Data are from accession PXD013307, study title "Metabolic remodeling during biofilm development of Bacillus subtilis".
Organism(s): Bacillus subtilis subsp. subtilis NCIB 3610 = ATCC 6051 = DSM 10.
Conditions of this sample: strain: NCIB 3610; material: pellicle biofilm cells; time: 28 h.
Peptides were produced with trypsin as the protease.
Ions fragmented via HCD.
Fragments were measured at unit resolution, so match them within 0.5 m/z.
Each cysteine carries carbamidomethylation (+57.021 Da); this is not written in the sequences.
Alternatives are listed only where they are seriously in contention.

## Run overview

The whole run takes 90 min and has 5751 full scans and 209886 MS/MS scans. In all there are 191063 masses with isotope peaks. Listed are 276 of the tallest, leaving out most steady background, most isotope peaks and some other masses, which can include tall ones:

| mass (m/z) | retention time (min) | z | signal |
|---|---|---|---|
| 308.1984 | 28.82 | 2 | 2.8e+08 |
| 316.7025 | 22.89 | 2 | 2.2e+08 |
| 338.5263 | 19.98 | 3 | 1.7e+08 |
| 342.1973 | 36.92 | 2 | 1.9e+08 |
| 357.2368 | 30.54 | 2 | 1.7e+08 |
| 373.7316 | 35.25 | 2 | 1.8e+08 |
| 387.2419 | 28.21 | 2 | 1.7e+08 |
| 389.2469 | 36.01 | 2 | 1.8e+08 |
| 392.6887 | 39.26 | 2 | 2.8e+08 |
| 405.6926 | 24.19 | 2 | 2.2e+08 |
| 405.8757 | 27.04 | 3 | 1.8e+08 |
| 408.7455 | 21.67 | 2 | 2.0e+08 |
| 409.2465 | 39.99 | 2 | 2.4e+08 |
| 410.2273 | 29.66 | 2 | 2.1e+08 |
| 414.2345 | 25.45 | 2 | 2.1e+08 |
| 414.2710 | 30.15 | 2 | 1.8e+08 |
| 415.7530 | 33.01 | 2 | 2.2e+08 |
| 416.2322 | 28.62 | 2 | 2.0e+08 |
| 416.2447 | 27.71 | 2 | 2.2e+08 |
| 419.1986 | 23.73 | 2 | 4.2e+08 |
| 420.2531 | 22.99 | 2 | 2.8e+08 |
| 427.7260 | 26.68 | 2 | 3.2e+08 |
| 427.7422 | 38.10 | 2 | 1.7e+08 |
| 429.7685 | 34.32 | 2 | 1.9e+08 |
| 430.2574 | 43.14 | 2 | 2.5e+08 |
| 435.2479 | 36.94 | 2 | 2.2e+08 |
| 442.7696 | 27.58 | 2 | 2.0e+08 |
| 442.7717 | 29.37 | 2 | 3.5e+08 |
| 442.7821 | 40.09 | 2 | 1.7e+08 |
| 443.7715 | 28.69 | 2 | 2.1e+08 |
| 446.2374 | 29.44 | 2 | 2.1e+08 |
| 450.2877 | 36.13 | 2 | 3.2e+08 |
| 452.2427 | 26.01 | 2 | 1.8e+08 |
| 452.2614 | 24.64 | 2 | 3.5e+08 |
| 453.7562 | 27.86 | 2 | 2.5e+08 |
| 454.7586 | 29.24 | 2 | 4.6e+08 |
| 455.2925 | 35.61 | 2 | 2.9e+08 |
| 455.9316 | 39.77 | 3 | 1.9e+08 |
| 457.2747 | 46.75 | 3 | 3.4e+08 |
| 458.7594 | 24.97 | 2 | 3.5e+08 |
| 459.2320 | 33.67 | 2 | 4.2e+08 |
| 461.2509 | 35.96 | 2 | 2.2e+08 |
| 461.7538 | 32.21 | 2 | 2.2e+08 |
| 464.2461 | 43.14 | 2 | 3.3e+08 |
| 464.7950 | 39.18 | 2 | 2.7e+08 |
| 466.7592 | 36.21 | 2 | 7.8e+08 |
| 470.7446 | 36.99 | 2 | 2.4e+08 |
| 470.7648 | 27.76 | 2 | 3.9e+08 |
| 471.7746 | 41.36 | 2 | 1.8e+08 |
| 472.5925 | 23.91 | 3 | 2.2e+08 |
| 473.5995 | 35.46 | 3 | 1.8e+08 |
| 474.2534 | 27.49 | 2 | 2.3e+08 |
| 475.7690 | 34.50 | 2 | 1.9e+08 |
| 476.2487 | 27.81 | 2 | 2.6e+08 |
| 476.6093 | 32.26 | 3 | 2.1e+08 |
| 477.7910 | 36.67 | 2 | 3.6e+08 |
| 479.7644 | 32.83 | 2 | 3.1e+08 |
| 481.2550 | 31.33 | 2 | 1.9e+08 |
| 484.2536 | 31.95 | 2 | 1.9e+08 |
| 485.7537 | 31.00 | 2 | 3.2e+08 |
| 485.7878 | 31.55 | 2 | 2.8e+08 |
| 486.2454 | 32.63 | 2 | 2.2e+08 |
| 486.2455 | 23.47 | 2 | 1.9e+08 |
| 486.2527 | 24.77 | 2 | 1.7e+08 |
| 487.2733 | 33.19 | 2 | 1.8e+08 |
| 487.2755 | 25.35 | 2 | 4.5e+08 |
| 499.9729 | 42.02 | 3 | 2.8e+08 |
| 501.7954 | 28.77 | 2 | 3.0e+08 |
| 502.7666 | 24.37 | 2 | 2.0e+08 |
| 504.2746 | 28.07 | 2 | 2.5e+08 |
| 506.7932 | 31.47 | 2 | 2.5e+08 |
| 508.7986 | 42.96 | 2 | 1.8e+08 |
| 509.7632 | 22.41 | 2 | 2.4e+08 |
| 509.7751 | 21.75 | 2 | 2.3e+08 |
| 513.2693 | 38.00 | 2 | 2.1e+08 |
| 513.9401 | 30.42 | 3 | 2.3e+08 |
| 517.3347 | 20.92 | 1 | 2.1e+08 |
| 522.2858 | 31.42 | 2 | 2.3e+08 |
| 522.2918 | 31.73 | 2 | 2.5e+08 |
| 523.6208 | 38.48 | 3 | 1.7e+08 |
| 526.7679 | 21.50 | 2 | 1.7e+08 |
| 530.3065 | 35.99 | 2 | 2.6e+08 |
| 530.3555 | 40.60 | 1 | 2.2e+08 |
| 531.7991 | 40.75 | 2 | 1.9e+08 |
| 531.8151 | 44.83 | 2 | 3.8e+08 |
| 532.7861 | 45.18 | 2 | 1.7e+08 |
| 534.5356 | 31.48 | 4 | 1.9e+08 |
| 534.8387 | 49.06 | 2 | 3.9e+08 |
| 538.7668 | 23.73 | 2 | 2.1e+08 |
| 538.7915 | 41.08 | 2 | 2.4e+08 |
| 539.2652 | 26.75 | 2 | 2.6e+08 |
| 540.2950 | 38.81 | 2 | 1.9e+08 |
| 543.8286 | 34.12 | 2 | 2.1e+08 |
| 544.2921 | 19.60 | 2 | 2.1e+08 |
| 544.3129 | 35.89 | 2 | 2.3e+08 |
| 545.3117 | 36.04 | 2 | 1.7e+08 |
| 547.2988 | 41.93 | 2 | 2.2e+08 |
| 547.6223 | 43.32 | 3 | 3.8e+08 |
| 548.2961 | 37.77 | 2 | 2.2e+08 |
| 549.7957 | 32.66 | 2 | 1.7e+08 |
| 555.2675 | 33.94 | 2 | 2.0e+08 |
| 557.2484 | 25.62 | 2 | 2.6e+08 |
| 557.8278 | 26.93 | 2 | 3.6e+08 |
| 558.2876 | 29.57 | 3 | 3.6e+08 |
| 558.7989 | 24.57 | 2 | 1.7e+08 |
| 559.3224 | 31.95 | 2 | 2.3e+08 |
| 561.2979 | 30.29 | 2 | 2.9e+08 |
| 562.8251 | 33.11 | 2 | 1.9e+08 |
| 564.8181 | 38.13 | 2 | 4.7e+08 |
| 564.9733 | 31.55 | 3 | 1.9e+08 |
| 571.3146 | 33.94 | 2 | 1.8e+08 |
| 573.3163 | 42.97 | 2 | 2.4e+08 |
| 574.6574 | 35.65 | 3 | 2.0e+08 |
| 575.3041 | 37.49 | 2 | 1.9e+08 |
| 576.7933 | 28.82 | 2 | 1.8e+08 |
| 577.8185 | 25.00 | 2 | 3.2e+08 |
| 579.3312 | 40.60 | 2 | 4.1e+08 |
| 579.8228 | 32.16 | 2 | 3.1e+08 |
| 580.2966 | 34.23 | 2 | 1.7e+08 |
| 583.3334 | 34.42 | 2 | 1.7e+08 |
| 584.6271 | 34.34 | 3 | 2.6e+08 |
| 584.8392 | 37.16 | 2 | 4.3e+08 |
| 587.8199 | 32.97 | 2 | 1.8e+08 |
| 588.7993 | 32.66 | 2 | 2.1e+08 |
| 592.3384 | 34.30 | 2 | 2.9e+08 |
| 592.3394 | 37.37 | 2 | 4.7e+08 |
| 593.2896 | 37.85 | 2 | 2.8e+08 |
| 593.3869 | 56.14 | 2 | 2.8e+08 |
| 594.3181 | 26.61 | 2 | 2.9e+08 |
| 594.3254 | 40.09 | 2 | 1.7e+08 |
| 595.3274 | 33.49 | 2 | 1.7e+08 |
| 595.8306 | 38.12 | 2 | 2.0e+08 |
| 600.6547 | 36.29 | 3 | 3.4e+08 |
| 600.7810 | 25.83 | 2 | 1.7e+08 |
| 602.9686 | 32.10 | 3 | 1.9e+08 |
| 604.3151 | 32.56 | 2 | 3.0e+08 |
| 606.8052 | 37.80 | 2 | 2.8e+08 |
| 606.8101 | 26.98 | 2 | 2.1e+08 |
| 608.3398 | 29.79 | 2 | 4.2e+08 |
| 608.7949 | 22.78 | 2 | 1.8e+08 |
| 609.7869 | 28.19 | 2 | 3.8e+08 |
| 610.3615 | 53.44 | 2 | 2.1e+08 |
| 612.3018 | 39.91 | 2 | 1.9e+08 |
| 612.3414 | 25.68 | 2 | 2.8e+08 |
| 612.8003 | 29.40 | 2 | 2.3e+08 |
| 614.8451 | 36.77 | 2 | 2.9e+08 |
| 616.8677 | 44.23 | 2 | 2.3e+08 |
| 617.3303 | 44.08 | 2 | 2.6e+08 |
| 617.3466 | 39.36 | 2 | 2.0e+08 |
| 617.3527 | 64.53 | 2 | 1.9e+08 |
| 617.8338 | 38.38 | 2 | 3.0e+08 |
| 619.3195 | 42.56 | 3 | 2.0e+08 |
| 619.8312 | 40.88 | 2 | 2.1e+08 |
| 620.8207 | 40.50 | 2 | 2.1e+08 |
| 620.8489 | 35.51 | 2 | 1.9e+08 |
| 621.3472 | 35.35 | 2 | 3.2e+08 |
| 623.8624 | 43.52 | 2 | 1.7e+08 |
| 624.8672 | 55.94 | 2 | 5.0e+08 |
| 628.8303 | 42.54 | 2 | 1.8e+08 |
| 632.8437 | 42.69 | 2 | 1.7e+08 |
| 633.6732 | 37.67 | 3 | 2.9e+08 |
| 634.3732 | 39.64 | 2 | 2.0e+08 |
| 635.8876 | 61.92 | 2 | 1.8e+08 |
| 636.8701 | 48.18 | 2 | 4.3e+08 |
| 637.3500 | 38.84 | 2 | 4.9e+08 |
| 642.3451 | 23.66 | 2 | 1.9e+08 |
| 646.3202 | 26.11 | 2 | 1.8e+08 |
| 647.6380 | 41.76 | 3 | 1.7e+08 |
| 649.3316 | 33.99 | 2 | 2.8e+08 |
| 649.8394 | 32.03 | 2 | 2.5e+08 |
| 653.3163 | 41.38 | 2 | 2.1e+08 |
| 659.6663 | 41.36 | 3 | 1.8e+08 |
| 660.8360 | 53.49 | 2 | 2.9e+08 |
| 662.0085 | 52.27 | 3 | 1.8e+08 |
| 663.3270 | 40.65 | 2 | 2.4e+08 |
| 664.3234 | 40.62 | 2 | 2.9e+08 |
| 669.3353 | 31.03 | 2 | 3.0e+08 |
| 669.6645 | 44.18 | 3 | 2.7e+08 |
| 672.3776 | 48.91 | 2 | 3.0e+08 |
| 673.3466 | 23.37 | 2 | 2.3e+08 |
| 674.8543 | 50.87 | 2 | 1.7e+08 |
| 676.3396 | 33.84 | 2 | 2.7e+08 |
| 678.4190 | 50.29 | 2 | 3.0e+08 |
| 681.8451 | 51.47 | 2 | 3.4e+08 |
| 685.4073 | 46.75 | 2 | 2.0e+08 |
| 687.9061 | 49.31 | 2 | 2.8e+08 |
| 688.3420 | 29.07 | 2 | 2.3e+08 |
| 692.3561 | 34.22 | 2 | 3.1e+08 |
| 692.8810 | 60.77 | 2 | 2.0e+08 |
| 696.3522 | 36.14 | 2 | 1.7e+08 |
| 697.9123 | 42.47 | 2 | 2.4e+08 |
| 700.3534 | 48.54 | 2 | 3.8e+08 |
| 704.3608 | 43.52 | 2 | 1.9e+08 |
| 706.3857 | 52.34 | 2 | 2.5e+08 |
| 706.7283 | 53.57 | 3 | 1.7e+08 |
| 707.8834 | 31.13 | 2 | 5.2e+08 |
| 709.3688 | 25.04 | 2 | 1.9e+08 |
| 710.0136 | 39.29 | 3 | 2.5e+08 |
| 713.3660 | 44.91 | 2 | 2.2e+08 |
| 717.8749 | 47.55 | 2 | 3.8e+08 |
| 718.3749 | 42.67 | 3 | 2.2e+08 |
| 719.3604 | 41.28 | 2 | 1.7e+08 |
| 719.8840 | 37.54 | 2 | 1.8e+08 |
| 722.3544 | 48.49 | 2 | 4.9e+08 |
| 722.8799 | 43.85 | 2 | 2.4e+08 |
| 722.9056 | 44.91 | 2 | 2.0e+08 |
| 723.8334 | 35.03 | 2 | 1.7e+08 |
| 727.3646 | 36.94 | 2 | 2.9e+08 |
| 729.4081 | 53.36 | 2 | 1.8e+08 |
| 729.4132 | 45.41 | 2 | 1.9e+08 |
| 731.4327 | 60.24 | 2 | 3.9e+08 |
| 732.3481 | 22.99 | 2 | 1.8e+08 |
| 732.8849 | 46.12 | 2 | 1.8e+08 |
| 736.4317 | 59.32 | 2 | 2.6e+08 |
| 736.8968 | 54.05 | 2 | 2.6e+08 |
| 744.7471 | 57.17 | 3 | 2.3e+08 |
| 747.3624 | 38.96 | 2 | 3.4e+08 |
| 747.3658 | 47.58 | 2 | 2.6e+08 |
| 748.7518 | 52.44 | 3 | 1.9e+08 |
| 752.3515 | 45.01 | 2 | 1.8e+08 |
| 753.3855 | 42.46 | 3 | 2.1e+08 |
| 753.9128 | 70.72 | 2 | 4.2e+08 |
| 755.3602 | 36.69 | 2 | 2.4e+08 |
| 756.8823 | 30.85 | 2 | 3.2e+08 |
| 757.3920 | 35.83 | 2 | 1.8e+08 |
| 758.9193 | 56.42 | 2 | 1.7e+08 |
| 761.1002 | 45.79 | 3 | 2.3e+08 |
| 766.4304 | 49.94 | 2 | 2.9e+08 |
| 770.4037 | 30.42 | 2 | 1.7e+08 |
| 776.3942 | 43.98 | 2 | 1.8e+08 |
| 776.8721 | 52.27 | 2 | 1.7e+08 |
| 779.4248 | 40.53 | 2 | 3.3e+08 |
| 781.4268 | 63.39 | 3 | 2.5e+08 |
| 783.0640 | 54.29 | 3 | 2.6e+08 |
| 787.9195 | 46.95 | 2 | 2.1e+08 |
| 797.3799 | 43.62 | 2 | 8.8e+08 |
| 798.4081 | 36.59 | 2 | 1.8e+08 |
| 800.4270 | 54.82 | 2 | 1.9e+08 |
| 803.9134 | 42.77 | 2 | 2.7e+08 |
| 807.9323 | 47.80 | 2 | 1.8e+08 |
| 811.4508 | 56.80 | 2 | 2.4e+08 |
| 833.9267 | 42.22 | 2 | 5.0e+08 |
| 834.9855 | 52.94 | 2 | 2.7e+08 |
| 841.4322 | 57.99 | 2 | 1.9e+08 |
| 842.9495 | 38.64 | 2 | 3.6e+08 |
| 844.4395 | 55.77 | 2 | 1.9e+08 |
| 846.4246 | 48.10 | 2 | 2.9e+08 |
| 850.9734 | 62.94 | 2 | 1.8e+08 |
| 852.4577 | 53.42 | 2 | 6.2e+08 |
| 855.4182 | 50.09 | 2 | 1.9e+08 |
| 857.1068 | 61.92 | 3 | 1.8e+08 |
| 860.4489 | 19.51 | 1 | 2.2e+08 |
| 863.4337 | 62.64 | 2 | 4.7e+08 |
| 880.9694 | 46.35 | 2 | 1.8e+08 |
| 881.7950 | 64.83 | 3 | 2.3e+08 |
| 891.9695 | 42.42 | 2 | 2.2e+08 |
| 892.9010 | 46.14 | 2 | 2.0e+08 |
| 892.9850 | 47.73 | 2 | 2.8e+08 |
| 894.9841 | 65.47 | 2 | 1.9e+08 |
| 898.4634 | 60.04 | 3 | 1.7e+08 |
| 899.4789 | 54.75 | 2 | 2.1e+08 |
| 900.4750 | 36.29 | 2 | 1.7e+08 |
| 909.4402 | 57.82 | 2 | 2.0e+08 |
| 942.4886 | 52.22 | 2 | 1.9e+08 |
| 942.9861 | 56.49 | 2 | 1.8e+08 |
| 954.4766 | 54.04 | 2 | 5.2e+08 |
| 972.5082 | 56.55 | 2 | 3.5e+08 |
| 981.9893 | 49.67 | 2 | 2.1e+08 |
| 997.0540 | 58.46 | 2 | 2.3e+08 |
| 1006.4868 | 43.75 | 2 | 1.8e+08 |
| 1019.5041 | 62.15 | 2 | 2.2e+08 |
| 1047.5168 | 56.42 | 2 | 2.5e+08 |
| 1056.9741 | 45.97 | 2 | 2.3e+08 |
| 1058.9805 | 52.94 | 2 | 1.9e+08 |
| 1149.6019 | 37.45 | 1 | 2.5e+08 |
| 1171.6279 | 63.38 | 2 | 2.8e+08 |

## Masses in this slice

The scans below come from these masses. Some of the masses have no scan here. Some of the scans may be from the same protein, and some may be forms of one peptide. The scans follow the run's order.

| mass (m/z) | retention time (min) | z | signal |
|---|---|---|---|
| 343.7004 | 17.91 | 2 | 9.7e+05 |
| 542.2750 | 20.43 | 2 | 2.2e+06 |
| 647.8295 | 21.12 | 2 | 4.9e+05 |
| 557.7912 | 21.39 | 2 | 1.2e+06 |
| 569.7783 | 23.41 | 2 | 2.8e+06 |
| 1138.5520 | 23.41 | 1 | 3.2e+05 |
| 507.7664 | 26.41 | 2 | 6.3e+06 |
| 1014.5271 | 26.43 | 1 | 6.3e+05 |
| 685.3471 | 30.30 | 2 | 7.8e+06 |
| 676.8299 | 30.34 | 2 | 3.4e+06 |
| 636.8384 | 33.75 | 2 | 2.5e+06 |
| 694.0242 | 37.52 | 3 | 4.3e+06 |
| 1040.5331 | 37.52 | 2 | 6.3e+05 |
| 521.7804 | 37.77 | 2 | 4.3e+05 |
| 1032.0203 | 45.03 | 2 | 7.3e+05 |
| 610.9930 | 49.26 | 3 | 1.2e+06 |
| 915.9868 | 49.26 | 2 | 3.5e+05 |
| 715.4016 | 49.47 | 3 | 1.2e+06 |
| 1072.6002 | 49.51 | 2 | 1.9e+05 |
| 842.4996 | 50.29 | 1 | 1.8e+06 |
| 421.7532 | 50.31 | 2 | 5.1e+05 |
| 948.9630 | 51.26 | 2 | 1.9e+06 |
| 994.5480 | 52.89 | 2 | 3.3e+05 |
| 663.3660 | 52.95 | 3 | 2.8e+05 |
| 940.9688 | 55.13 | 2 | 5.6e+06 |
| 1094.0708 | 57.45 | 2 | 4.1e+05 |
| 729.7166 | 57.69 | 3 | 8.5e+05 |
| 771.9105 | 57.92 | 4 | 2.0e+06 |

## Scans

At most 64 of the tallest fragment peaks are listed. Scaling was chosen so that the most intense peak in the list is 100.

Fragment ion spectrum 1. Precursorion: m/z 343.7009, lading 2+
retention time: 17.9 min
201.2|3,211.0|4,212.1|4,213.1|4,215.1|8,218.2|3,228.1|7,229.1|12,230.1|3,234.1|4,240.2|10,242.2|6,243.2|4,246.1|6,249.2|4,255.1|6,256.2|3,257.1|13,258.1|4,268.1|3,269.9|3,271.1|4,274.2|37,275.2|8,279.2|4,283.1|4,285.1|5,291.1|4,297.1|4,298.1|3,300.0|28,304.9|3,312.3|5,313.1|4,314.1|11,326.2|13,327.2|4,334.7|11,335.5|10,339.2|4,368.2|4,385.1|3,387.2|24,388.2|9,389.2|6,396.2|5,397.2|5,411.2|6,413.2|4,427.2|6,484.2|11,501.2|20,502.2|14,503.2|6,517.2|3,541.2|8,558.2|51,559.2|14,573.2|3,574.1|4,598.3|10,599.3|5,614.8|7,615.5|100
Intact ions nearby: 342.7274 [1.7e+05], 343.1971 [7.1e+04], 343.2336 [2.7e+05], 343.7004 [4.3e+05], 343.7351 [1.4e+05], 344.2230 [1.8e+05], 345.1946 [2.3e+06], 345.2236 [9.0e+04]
Call: AGGNIVR
Reliability: near certain, 99%
Also possible: none found
From: Putative quinone oxidoreductase YhfP (yhfP, O07615)
Identified fragments:
y6: 615.5
y5: 558.2
y2: 274.2
b4: 300.0
y3: 387.2
y4: 501.2
y5 M+1: 559.2
y2-17: 257.1
y4-17 or a6: 484.2
precursor-18(2+): 334.7
y6-17: 598.3
y3 M+1: 388.2
y6-17 M+1: 599.3
b5: 413.2

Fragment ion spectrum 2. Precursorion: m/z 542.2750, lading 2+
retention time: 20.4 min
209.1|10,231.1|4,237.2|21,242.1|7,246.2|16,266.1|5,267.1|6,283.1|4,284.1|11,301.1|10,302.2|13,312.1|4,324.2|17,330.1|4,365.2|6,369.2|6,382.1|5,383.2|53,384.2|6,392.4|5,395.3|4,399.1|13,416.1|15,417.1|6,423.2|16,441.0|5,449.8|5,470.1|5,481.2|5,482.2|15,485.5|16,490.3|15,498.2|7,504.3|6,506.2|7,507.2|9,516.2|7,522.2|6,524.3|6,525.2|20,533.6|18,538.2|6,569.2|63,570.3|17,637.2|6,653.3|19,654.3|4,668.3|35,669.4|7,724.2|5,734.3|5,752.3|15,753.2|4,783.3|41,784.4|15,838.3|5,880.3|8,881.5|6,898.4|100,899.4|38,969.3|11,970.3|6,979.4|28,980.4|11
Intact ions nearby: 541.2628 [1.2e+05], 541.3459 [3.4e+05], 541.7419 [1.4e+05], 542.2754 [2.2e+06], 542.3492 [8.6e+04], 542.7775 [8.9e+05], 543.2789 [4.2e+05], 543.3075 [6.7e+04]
Call: NADDVSVHVK
Reliability: near certain, 99%
Also possible: none found
From: Putative quinone oxidoreductase YhfP (yhfP, O07615)
Identified fragments:
y8: 898.4
y5: 569.2
y3: 383.2
y7: 783.3
y8 M+1: 899.4
y6: 668.3
y5 M+1: 570.3
y9(2+): 485.5
y2: 246.2
y7 M+1: 784.4
y4: 482.2
b4: 416.1
b4-17: 399.1
b3-17: 284.1
y9: 969.3
b3: 301.1
y8-18: 880.3
y6 M+1: 669.4
b5-17: 498.2
y3 M+1: 384.2
y9 M+1: 970.3
y3-18: 365.2
b4 M+1: 417.1
y8(2+): 449.8
b8: 838.3
b3-18: 283.1

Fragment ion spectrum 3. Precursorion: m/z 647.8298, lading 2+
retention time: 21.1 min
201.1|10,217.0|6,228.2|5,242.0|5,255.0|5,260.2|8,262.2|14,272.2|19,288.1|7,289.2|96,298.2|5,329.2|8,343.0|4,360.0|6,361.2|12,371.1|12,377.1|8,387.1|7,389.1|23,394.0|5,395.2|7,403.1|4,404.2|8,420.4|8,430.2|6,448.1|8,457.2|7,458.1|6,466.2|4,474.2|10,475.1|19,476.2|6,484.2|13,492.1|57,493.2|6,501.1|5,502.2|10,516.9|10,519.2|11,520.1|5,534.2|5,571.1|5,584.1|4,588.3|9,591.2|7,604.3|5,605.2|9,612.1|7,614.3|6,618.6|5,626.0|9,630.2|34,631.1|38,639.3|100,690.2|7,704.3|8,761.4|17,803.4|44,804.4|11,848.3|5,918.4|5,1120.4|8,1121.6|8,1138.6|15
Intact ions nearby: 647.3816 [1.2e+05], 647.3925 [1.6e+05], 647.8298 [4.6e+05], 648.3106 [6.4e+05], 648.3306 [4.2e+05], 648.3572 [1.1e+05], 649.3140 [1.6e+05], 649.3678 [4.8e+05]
Call: RGYDVVASTGNR
Reliability: near certain, 99%
Also possible: none found
From: Putative quinone oxidoreductase YhfP (yhfP, O07615)
Identified fragments:
y2: 289.2
b4: 492.1
y8: 803.4
b4-17: 475.1
y2-17: 272.2
b7: 761.4
y11: 1138.6
y8 M+1: 804.4
b4-18: 474.2
y6-17: 588.3
y6: 605.2
b3: 377.1
y7: 704.3
y11-17: 1121.6
y3-17: 329.2
b5: 591.2
b4-17 M+1: 476.2
y4-17: 430.2
b4 M+1: 493.2
y5: 534.2
b8: 848.3
y9: 918.4

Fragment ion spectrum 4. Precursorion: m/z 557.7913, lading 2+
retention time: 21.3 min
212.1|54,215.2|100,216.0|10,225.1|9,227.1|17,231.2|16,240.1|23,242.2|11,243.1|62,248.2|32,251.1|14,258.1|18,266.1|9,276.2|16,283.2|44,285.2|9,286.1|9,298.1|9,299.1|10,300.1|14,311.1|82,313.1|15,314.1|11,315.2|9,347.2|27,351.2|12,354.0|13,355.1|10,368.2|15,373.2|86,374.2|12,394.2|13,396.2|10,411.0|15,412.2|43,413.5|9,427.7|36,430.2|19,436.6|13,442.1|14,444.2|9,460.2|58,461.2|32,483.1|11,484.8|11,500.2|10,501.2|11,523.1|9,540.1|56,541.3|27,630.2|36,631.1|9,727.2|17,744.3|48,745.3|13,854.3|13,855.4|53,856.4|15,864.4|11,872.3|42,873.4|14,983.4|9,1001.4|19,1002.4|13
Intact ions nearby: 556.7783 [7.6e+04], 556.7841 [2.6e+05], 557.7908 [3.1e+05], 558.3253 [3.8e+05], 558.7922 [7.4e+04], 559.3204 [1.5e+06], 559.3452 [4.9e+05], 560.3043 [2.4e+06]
Call: LEQNGLSPEK
Reliability: near certain, 99%
Also possible: none found
From: Putative quinone oxidoreductase YhfP (yhfP, O07615)
Identified fragments:
a2: 215.2
y3: 373.2
b2: 243.1
y4: 460.2
y7: 744.3
y8: 872.3
y6: 630.2
y9: 1001.4
y2-18: 258.1
y2: 276.2
y8 M+1: 873.4
y8(2+): 436.6
b3-17: 354.0
y9 M+1: 1002.4
y7 M+1: 745.3
y3 M+1: 374.2
y9(2+): 501.2
b2-18: 225.1
y6 M+1: 631.1
y9-18: 983.4

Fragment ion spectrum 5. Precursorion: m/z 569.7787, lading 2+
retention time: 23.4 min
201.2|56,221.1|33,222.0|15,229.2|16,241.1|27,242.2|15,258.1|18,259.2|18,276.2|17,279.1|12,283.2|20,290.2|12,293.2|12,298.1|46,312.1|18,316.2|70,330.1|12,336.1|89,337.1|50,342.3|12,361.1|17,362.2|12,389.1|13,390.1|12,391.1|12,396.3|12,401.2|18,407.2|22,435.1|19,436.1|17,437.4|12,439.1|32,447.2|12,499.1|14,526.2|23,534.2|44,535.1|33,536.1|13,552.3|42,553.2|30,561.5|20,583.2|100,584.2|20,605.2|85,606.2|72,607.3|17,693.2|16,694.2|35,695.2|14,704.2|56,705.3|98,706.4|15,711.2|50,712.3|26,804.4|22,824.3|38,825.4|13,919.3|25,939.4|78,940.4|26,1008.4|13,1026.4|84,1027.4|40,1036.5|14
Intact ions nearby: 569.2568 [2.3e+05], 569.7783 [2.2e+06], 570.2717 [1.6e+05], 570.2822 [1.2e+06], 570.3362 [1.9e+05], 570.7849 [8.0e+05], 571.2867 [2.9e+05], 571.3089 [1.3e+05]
Relative to scan 3, the neutral mass is about 156.10 Da lighter. Shared peaks include that scan's y5, y6 and y7. Moved by the same mass: that scan's b3 to 221.1 (b2 here), b4 to 336.1 (b3 here), b5 to 435.1 (b4 here).
Call: GYDVVASTGNR
Reliability: very likely, 90%
Also possible: none found
From: Putative quinone oxidoreductase YhfP (yhfP, O07615)
Identified fragments:
b3: 336.1
y6: 605.2
y7: 704.2
y5: 534.2
b2: 221.1
a4: 407.2
b4: 435.1
y4: 447.2

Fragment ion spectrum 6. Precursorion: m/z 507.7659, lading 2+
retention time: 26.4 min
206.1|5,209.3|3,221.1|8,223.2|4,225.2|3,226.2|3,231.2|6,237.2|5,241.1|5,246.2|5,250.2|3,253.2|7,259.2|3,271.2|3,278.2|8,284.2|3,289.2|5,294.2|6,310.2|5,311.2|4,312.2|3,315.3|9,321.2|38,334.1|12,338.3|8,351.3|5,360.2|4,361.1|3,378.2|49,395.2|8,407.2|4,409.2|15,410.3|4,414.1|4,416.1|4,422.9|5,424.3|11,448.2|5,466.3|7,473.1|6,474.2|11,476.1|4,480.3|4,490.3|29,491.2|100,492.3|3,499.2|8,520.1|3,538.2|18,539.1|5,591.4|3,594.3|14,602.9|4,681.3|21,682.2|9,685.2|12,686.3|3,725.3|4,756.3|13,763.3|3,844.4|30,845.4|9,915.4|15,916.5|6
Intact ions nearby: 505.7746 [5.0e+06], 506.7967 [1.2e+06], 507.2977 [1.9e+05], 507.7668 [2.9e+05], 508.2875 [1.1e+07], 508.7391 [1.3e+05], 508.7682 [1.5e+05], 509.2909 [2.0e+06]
Call: VAYSGINYK
Reliability: near certain, 99%
Also possible: none found
From: Putative quinone oxidoreductase YhfP (yhfP, O07615)
Identified fragments:
y7: 844.4
y6: 681.3
y8: 915.4
y5: 594.3
b3: 334.1
y3: 424.3
y6 M+1: 682.2
y7 M+1: 845.4
y8 M+1: 916.5
y2: 310.2
y3-17: 407.2
b6: 591.4

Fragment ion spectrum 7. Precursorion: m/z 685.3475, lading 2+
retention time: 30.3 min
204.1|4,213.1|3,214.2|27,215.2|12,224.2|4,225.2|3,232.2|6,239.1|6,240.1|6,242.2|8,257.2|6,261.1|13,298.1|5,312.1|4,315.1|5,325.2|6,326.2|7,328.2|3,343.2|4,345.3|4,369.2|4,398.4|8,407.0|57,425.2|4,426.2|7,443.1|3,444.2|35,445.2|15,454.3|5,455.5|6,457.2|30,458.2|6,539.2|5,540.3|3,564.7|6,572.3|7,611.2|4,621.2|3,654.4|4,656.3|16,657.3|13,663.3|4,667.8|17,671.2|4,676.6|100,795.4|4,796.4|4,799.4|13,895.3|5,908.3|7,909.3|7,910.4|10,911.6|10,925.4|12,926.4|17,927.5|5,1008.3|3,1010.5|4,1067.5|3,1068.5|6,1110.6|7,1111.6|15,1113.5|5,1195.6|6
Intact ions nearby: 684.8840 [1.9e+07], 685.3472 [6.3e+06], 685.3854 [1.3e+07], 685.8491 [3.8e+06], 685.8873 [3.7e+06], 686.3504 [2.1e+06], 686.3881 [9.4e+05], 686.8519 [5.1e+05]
Call: QQWQGAVDPVGGK
Reliability: near certain, 99%
Also possible: none found
From: Putative quinone oxidoreductase YhfP (yhfP, O07615)
Identified fragments:
precursor-18(2+): 676.6
y5: 457.2
y3: 261.1
y9: 799.4
y10-17: 910.4
y6: 572.3
b3-17: 426.2
b2-18: 239.1
b2: 257.2
a12: 1195.6
y5 M+1: 458.2
b8-18: 895.3
y11: 1113.5
y2: 204.1
b5-17: 611.2
b3-18: 425.2
y7-17: 654.4
y4-17: 343.2
b9: 1010.5
b3: 443.1

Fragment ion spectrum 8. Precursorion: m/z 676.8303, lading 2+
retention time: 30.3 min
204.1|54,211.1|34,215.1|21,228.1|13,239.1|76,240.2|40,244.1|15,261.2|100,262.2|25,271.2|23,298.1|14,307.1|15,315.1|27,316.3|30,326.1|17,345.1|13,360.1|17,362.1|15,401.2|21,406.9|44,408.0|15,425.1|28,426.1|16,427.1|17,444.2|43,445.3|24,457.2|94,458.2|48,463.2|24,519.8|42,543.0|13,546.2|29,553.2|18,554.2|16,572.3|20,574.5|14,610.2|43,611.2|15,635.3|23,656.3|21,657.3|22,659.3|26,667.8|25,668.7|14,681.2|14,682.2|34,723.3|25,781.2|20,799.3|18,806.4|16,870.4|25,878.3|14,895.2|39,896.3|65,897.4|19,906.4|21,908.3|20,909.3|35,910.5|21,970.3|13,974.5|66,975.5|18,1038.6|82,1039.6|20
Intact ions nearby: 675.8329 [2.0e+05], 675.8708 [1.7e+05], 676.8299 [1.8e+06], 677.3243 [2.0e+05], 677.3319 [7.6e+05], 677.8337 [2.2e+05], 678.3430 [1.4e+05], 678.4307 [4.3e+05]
Against scan 7, the neutral mass is about 17.03 Da lighter. Shared peaks include that scan's y2, y3, y5, y6 and y9. Moved by the same mass: that scan's b3 to 426.1.
Call: [Gln->pyro-Glu]-QQWQGAVDPVGGK
Reliability: very likely, 90%
Also possible: none found
From: Putative quinone oxidoreductase YhfP (yhfP, O07615)
Identified fragments:
y3: 261.2
y5: 457.2
b8: 896.3
y2: 204.1
b6: 682.2
precursor-18(2+): 667.8
y6: 572.3
b8 M+1: 897.4
y9: 799.3
y4: 360.1
b3: 426.1
b5: 611.2
b8-18: 878.3

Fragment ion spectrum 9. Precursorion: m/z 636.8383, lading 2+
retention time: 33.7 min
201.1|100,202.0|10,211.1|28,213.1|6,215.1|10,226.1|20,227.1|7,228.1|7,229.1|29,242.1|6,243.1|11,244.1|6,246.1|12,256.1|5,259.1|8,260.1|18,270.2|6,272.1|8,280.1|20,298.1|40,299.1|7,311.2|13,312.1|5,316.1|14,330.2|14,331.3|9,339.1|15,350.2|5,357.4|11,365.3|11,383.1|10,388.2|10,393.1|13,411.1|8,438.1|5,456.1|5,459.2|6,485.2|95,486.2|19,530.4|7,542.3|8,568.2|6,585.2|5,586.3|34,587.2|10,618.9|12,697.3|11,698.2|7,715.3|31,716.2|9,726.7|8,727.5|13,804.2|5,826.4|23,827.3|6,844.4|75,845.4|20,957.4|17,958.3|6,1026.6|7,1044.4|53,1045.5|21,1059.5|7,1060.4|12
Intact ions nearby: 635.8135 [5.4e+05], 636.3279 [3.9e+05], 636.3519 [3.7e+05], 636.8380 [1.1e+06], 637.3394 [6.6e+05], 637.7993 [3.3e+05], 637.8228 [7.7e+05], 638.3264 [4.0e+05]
Call: EVSLEETPGALK
Reliability: near certain, 99%
Also possible: none found
From: Putative quinone oxidoreductase YhfP (yhfP, O07615)
Identified fragments:
a2: 201.1
y5: 485.2
y8: 844.4
y10: 1044.4
b3-18: 298.1
y6: 586.3
y7: 715.3
b2: 229.1
b2-18: 211.1
y8-18: 826.4
y10 M+1: 1045.5
y8 M+1: 845.4
y5 M+1: 486.2
y2: 260.1
y9: 957.4
b3: 316.1
y2-17: 243.1
y7-18: 697.3
y4: 388.2
y6 M+1: 587.2
y7 M+1: 716.2
b4-18: 411.1
y9 M+1: 958.3
y6-18: 568.2
y2-18: 242.1

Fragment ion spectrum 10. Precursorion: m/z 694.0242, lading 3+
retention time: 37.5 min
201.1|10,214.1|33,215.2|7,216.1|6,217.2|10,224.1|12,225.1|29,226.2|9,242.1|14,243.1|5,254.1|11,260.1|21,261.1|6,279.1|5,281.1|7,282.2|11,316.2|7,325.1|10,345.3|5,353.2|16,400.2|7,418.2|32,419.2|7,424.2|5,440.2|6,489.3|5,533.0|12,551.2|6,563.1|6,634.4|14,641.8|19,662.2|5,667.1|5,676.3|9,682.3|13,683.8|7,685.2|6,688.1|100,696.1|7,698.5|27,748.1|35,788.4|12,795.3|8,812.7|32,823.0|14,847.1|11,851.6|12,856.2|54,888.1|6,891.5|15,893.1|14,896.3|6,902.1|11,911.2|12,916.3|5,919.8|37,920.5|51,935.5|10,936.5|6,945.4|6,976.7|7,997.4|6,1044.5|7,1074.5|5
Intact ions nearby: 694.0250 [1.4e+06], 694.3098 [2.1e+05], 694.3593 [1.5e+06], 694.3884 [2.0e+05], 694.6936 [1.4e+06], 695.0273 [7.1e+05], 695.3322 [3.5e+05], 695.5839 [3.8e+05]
Call: QLGASEVISREDVYDGTLK
Reliability: near certain, 99%
Also possible: none found
From: Putative quinone oxidoreductase YhfP (yhfP, O07615)
Identified fragments:
precursor-18(3+): 688.1
y15(2+): 856.2
y17(2+): 919.8
y13(2+): 748.1
a2: 214.1
y4: 418.2
y14(2+): 812.7
b2-17: 225.1
y12(2+): 698.5
y2: 260.1
y11(2+): 641.8
b4-17: 353.2
y16(2+): 891.5
b2: 242.1
b12-18(2+): 634.4
b15-18(2+): 823.0
b2-18: 224.1
b16-18(2+): 851.6
b17(2+) or y17-18(2+): 911.2
b3-17: 282.2
y15-18(2+): 847.1
b17-18(2+): 902.1
y7: 795.3
y18(2+): 976.7
y6: 696.1
y4-18: 400.2
y4 M+1: 419.2
b3-18: 281.1
b5-17: 440.2
b7: 685.2

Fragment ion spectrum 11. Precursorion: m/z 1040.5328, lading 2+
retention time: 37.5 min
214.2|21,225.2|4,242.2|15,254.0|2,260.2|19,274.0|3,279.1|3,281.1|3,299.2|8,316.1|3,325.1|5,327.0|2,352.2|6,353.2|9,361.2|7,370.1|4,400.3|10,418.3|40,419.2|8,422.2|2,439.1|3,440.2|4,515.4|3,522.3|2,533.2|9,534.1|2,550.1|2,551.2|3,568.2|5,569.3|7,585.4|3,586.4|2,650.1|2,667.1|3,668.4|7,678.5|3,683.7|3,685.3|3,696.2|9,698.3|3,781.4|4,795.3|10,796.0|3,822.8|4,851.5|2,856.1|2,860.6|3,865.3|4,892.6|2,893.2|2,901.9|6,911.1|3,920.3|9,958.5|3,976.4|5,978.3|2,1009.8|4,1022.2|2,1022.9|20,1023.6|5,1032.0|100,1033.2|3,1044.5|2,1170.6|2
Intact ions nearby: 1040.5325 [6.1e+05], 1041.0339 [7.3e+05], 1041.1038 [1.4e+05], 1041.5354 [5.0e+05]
Same neutral mass as scan 10, at another charge and at about the same time. Shared peaks include scan 10's b2, b7, y2, y4, y6 and y7.
Call: QLGASEVISREDVYDGTLK
Reliability: near certain, 99%
Also possible: none found
From: Putative quinone oxidoreductase YhfP (yhfP, O07615)
Identified fragments:
precursor-18(2+): 1032.0
y4: 418.3
a2: 214.2
y2: 260.2
b2: 242.2
y4-18: 400.3
y7: 795.3
y5: 533.2
b4-17: 353.2
y6: 696.2
y17(2+): 920.3
b3: 299.2
y4 M+1: 419.2
y3: 361.2
b6-17: 569.3
b7-17: 668.4
b4-18: 352.2
b10-18: 1023.6
b6-18: 568.2
b4: 370.1
b2-17: 225.2
b5-17: 440.2
b8-17: 781.4
b7: 685.3
b5-18: 439.1
b3-18: 281.1
b11: 1170.6
y5 M+1: 534.1

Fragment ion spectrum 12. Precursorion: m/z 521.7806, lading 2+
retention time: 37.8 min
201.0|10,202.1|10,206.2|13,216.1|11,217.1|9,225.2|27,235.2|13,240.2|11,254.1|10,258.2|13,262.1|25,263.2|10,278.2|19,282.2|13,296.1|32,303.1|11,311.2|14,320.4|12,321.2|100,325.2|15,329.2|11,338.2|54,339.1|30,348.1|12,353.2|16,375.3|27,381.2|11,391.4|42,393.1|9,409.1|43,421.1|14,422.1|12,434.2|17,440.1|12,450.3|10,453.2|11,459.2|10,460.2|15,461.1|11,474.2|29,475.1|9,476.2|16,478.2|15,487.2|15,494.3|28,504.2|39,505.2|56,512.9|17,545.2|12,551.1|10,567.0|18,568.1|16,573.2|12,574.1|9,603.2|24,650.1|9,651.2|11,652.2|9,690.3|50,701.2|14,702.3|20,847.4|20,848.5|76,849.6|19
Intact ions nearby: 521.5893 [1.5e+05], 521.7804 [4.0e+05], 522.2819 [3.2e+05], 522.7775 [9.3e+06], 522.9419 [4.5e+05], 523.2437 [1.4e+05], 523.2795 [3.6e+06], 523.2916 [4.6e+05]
Call: [Gln->pyro-Glu]-QLGASEVISR
Reliability: near certain, 99%
Also possible: none found
From: Putative quinone oxidoreductase YhfP (yhfP, O07615)
Identified fragments:
y6: 690.3
y4: 474.2
y3: 375.3
b2: 225.2
y2: 262.1
y5: 603.2
precursor-18(2+): 512.9
b4: 353.2
a4: 325.2
b3: 282.2
b5: 440.1
b7-17: 651.2
a3: 254.1
b6-18: 551.1
y4 M+1: 475.1

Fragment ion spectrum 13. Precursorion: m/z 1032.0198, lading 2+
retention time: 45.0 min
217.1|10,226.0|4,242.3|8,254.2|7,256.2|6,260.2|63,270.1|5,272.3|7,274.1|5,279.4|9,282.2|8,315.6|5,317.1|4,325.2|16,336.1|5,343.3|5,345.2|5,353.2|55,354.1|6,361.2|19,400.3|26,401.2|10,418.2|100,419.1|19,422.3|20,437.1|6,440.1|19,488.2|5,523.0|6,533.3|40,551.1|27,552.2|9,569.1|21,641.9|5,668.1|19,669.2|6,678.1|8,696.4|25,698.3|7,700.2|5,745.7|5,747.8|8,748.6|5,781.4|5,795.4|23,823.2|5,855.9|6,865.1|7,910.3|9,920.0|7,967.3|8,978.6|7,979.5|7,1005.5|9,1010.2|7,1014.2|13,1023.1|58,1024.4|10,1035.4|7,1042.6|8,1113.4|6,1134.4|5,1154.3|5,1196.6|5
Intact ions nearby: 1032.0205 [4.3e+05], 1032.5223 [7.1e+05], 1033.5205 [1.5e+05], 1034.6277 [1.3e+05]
Compared with scan 10, the neutral mass is about 17.03 Da lighter. Shared peaks include that scan's y4, y6, y7, y11(2+), y12(2+), y13(2+), y15(2+) and y17(2+).
Call: [Gln->pyro-Glu]-QLGASEVISREDVYDGTLK
Reliability: near certain, 99%
Also possible: none found
From: Putative quinone oxidoreductase YhfP (yhfP, O07615)
Identified fragments:
y4: 418.2
y2: 260.2
precursor-18(2+): 1023.1
b4: 353.2
y5: 533.3
b6-18: 551.1
y4-18: 400.3
y6: 696.4
y7: 795.4
b6: 569.1
b5-18: 422.3
b5: 440.1
y4 M+1: 419.1
y3: 361.2
a4: 325.2
b10: 1024.4
y8: 910.3
b3: 282.2
y13(2+): 747.8
a3: 254.2
y12(2+): 698.3
y17(2+): 920.0
y15(2+): 855.9
b4 M+1: 354.1
b8: 781.4
b4-17: 336.1
y11(2+): 641.9

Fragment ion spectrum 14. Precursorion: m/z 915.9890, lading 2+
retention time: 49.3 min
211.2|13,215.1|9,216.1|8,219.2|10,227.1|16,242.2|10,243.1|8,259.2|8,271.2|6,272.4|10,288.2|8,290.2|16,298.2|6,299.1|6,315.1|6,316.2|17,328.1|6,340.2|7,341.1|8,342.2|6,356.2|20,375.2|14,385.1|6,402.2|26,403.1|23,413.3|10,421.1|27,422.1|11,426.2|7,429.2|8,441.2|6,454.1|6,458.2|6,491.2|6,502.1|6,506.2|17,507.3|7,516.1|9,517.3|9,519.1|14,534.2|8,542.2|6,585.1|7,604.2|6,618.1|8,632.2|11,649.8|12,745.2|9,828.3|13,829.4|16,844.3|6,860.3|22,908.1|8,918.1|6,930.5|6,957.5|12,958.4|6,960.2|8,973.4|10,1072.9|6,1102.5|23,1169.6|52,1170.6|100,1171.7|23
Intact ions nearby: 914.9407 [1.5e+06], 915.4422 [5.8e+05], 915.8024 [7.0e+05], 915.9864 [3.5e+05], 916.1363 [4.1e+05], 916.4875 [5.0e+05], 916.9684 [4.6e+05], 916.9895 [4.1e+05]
Call: MSSDLKPDQLLTIVDR
Reliability: near certain, 99%
Also possible: none found
From: Putative quinone oxidoreductase YhfP (yhfP, O07615)
Identified fragments:
y10: 1169.6
b4: 421.1
a5: 506.2
y2: 290.2
y7: 829.4
y8: 957.5
b2: 219.2
b5-18: 516.1
b5: 534.2
y4: 502.1
y8 M+1: 958.4

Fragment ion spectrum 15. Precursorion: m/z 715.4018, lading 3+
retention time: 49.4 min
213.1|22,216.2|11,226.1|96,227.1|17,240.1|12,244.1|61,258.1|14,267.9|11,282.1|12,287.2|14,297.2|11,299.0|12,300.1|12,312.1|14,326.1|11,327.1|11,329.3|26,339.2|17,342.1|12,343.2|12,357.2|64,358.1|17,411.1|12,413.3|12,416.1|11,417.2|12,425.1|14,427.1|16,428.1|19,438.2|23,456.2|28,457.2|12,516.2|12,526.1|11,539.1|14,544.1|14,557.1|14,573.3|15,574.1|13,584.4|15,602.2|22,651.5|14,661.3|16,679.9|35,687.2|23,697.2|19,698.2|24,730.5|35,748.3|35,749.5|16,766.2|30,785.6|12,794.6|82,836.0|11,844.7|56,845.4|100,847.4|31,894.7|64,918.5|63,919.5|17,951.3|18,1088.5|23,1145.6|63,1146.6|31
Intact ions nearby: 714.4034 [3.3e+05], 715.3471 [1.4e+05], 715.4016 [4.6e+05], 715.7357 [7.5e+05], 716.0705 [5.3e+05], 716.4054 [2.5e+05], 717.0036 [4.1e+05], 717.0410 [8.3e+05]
Call: GSVLVTGATGGVGGIAVSMLNKR
Reliability: near certain, 99%
Also possible: none found
From: Putative quinone oxidoreductase YhfP (yhfP, O07615)
Identified fragments:
y18(2+): 845.4
b3-18: 226.1
y17(2+): 794.6
y19(2+): 894.7
b4: 357.2
y11: 1145.6
y8: 918.5
b3: 244.1
y15(2+): 730.5
y6: 748.3
y14(2+): 679.9
y11 M+1: 1146.6
y7: 847.4
y16(2+): 766.2
b5: 456.2
y10: 1088.5
b5-18: 438.2
y20(2+): 951.3
y8 M+1: 919.5
b4 M+1: 358.1
b4-18: 339.2
y5: 661.3
y6 M+1: 749.5
y11(2+): 573.3
y13(2+): 651.5
b6 or b14(2+): 557.1
y3: 417.2
y9(2+): 516.2
b5 M+1: 457.2
y18-18(2+): 836.0
a3: 216.2

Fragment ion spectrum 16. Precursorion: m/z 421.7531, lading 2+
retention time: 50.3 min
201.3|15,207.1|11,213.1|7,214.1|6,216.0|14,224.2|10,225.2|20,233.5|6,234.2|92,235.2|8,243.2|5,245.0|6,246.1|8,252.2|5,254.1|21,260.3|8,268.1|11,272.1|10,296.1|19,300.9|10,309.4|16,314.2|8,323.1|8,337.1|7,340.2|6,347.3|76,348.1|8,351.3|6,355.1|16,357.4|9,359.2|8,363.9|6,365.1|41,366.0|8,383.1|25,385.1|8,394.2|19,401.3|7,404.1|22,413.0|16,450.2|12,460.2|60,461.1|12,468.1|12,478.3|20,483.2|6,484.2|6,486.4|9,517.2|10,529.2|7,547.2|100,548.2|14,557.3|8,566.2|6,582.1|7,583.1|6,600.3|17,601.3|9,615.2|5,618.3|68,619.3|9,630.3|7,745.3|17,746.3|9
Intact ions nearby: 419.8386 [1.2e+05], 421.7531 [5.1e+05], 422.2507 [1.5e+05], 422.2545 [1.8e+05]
Call: [Gln->pyro-Glu]-QLASLLSK
Reliability: near certain, 99%
Also possible: none found
From: Putative quinone oxidoreductase YhfP (yhfP, O07615)
Identified fragments:
y5: 547.2
y2: 234.2
y3: 347.3
y6: 618.3
y4: 460.2
b4-18: 365.1
b4: 383.1
b5-18: 478.3
b2: 225.2
b3: 296.1
precursor-18(2+): 413.0
y5 M+1: 548.2
y4 M+1: 461.1
b2-18: 207.1
a3: 268.1
y6 M+1: 619.3
y5-18: 529.2

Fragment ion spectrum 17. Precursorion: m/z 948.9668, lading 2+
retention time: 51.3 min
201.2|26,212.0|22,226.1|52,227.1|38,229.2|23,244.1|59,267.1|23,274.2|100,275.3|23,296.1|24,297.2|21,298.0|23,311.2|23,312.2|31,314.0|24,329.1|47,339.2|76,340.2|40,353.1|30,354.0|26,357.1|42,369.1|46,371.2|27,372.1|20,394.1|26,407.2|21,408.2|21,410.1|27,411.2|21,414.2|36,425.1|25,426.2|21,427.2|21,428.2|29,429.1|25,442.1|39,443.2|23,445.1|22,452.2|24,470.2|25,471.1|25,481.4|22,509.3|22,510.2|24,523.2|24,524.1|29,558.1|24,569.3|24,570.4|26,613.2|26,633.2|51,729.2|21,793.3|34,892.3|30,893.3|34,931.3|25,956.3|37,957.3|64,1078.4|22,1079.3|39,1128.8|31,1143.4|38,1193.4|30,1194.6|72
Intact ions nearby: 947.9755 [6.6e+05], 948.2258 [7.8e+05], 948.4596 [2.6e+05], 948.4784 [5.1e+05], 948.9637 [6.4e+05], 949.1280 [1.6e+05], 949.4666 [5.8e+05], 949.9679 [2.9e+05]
Call: GVSLLGIDSVYCPM[Oxidation]DVR
Reliability: very likely, 90%
Also possible: none found
From: Putative quinone oxidoreductase YhfP (yhfP, O07615)
Identified fragments:
y2: 274.2
b4-18: 339.2
b3: 244.1
b3-18: 226.1
y5: 633.2
a4: 329.1
b4: 357.1
y7: 956.3
y6: 793.3
y3-18: 371.2
b5: 470.2
b5-18: 452.2
b6-18: 509.3

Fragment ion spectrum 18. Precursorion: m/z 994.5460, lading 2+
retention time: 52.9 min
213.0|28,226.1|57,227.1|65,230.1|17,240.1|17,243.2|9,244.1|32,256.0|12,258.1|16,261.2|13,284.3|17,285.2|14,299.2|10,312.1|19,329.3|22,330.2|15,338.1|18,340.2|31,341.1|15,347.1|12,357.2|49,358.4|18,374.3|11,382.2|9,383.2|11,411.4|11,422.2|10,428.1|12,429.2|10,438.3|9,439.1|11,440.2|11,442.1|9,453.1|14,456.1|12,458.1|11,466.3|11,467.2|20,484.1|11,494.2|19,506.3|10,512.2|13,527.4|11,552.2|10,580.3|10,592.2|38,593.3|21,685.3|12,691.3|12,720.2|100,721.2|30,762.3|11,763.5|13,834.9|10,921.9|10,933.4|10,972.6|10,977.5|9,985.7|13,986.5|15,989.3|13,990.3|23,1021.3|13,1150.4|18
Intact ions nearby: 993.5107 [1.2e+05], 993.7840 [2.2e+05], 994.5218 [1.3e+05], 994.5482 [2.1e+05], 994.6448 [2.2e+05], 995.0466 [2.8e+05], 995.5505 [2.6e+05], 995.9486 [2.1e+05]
Relative to scan 15, this peptide measures about 156.11 Da lighter. Shared peaks include scan 15's b3, b4 and b5. Shifted by that mass: that scan's y3 to 261.2 (y2 here), y6 to 592.2 (y5 here), y7 to 691.3 (y6 here), y8 to 762.3 (y7 here), y11 to 989.3 (y10 here).
Call: GSVLVTGATGGVGGIAVSMLNK
Reliability: very likely, 90%
Also possible: none found
From: Putative quinone oxidoreductase YhfP (yhfP, O07615)
Identified fragments:
b3-18: 226.1
b4: 357.2
y5: 592.2
b3: 244.1
y2: 261.2
y10: 989.3
precursor-18(2+): 985.7
b5: 456.1
y6: 691.3
b8: 685.3
y3: 374.3
y7: 762.3
b5-18: 438.3
y2-18: 243.2

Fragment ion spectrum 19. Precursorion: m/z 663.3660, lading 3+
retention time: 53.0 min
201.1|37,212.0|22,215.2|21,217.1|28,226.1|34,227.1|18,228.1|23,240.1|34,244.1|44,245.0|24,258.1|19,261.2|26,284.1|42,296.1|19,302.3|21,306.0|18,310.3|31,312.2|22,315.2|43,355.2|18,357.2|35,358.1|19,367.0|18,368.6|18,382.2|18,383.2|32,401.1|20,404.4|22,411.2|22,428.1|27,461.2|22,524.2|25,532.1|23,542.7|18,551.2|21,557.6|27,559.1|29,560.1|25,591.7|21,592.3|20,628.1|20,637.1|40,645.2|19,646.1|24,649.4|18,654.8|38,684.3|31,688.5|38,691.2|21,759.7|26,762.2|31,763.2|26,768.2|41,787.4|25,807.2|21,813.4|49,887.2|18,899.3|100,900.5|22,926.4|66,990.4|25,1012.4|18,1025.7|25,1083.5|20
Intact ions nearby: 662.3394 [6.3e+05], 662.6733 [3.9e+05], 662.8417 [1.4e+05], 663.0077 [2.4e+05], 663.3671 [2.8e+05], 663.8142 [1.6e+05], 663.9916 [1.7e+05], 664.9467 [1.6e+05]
The same neutral mass as scan 18, in a different charge state and at about the same time. The peaks in common include scan 18's b3, b4, y2, y5 and y7.
Call: GSVLVTGATGGVGGIAVSMLNK
Reliability: very likely, 90%
Also possible: none found
From: Putative quinone oxidoreductase YhfP (yhfP, O07615)
Identified fragments:
b3: 244.1
b4: 357.2
y7: 762.2
b14(2+): 557.6
y2: 261.2
y5: 592.3
b16(2+): 649.4

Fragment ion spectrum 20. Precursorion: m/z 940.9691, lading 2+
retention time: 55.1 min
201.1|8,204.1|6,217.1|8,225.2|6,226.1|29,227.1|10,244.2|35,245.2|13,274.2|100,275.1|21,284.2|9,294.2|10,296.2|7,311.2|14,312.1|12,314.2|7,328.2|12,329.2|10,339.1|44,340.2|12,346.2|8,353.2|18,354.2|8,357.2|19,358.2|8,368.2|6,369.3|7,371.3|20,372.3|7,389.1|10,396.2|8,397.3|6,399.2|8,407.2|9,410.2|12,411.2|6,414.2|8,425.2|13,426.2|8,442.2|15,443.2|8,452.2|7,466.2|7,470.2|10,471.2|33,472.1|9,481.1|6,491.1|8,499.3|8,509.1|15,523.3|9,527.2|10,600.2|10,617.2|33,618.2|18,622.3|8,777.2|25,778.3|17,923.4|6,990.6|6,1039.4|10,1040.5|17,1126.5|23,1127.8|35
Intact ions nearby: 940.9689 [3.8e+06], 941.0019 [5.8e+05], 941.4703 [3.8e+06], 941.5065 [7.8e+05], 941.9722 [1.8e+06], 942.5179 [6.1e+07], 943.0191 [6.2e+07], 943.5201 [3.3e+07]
Compared with scan 17, the neutral mass is about 16.00 Da lighter. The peaks in common include that scan's b3, b4, b5 and y2. Moved by the same mass: that scan's y5 to 617.2, y6 to 777.2.
Call: GVSLLGIDSVYCPMDVR
Reliability: near certain, 99%
Also possible: none found
From: Putative quinone oxidoreductase YhfP (yhfP, O07615)
Identified fragments:
y2: 274.2
b4-18: 339.1
b3: 244.2
y5: 617.2
b3-18: 226.1
y6: 777.2
y9: 1126.5
y3-18: 371.3
b4: 357.2
a5: 442.2
b5: 470.2
y3: 389.1
y5-17: 600.2
y8: 1039.4
b6: 527.2
a6: 499.3
b7-18: 622.3
y3-18 M+1: 372.3
b5-18: 452.2
y7-17: 923.4

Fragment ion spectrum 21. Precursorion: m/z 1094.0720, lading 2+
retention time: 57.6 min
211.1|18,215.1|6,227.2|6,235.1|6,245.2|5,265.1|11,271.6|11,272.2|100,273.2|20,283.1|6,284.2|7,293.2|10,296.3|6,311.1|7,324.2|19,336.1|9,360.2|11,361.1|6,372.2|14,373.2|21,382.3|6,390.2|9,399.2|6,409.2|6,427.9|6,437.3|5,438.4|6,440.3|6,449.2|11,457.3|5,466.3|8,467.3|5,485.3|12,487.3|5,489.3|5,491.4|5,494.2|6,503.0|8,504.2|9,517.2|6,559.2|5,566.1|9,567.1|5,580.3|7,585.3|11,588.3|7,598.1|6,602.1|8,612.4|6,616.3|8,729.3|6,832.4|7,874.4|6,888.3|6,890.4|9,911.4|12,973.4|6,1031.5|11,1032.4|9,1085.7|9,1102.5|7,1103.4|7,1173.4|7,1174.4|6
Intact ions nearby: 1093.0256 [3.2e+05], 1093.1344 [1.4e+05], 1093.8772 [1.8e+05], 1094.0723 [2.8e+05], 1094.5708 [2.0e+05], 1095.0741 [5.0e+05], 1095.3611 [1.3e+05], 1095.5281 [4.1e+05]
Call: EYPLILGIDAAGTVVSSNDPR
Reliability: near certain, 99%
Also possible: none found
From: Putative quinone oxidoreductase YhfP (yhfP, O07615)
Identified fragments:
y2: 272.2
b3-18: 372.2
b4-18: 485.3
a2: 265.1
y10: 1031.5
b2: 293.2
b3: 390.2
b5: 616.3
y11: 1102.5
b6: 729.3

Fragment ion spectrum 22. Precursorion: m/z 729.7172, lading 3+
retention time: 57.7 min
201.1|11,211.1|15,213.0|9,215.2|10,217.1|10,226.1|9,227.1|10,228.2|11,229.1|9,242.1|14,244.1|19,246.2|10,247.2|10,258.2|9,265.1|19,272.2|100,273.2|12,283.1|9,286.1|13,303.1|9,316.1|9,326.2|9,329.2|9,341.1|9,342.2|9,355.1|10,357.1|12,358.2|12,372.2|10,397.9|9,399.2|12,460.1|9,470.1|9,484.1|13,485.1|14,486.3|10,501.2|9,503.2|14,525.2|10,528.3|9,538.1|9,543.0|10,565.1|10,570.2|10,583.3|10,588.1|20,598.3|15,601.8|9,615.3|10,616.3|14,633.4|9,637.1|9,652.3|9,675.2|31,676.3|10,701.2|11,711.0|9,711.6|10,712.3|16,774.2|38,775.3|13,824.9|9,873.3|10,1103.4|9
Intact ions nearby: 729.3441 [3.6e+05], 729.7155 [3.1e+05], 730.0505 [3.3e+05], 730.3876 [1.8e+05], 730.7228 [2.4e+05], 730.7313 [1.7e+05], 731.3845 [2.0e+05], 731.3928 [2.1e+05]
Call: EYPLILGIDAAGTVVSSNDPR
Reliability: very likely, 90%
Also possible: none found
From: Putative quinone oxidoreductase YhfP (yhfP, O07615)
Identified fragments:
y2: 272.2
y7: 774.2
y6: 675.2
y5: 588.1
a2: 265.1
b5-18 or b12-18(2+): 598.3
b4: 503.2
b4-18: 485.1
b5: 616.3
y4-17: 484.1
y7 M+1: 775.3
y14(2+): 701.2
y6 M+1: 676.3
y8: 873.3
y4: 501.2

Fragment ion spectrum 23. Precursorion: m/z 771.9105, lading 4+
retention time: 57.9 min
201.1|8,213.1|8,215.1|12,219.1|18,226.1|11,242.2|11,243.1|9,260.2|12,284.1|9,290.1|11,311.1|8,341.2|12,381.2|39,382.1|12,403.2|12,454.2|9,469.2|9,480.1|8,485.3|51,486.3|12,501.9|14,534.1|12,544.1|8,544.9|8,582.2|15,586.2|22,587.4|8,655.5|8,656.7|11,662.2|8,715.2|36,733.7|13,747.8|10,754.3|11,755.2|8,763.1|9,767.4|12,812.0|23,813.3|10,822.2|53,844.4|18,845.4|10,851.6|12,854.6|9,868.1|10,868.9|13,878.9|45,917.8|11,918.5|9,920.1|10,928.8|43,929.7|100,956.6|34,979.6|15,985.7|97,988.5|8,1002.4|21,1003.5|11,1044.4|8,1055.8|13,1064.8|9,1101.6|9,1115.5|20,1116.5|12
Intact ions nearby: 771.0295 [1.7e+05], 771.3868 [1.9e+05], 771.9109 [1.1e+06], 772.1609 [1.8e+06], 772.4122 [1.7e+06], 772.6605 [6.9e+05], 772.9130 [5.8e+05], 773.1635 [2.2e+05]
Against scan 9, this peptide measures about 1811.95 Da heavier. The peaks in common include scan 9's y2, y5, y6, y8 and y10.
Call: MSSDLKPDQLLTIVDREVSLEETPGALK
Reliability: near certain, 99%
Also possible: none found
From: Putative quinone oxidoreductase YhfP (yhfP, O07615)
Identified fragments:
y18(2+): 985.7
y15(2+): 822.2
y5: 485.3
y16(2+): 878.9
y17(2+): 928.8
y7 or y13(2+): 715.2
y26(3+): 956.6
y6: 586.2
b9: 1002.4
b10: 1115.5
b2: 219.1
y8: 844.4
b9(2+): 501.9
y2: 260.2
y5 M+1: 486.3
b10 M+1: 1116.5
b5: 534.1
precursor-18(4+): 767.4
y2-18: 242.2
b9 M+1: 1003.5
y17-18(2+): 920.1
y8 M+1: 845.4
b19(2+): 1064.8
y10: 1044.4
b6: 662.2

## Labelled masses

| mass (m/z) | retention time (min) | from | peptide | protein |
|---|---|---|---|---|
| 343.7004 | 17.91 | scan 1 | AGGNIVR | yhfP |
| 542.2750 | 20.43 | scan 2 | NADDVSVHVK | yhfP |
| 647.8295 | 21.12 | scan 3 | RGYDVVASTGNR | yhfP |
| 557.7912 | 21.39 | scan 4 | LEQNGLSPEK | yhfP |
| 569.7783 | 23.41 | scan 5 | GYDVVASTGNR | yhfP |
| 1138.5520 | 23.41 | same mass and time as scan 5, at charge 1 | GYDVVASTGNR | yhfP |
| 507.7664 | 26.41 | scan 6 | VAYSGINYK | yhfP |
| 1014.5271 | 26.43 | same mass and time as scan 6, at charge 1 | VAYSGINYK | yhfP |
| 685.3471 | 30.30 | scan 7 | QQWQGAVDPVGGK | yhfP |
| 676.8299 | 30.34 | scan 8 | [Gln->pyro-Glu]-QQWQGAVDPVGGK | yhfP |
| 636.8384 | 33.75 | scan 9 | EVSLEETPGALK | yhfP |
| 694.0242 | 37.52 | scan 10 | QLGASEVISREDVYDGTLK | yhfP |
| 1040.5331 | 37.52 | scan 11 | QLGASEVISREDVYDGTLK | yhfP |
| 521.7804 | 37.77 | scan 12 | [Gln->pyro-Glu]-QLGASEVISR | yhfP |
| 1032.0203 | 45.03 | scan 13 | [Gln->pyro-Glu]-QLGASEVISREDVYDGTLK | yhfP |
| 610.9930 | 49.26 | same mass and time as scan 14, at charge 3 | MSSDLKPDQLLTIVDR | yhfP |
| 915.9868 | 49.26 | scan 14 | MSSDLKPDQLLTIVDR | yhfP |
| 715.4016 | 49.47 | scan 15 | GSVLVTGATGGVGGIAVSMLNKR | yhfP |
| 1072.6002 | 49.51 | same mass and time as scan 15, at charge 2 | GSVLVTGATGGVGGIAVSMLNKR | yhfP |
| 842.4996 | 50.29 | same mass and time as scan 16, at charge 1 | [Gln->pyro-Glu]-QLASLLSK | yhfP |
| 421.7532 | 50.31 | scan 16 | [Gln->pyro-Glu]-QLASLLSK | yhfP |
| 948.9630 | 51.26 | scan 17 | GVSLLGIDSVYCPM[Oxidation]DVR | yhfP |
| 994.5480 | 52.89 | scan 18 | GSVLVTGATGGVGGIAVSMLNK | yhfP |
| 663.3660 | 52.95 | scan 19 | GSVLVTGATGGVGGIAVSMLNK | yhfP |
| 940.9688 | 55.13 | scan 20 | GVSLLGIDSVYCPMDVR | yhfP |
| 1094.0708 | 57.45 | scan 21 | EYPLILGIDAAGTVVSSNDPR | yhfP |
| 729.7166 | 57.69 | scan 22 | EYPLILGIDAAGTVVSSNDPR | yhfP |
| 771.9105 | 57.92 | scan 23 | MSSDLKPDQLLTIVDREVSLEETPGALK | yhfP |

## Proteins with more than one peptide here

- Scans 1, 2, 3, 4, 5, 6, 7, 8, 9, 10, 11, 12, 13, 14, 15, 16, 17, 18, 19, 20, 21, 22 and 23: 17 peptides of Putative quinone oxidoreductase YhfP (yhfP, O07615). These scans cover residues 13-22, 38-46, 53-80, 142-185, 193-211, 216-236, 265-281 and 288-315 of its 330 residues.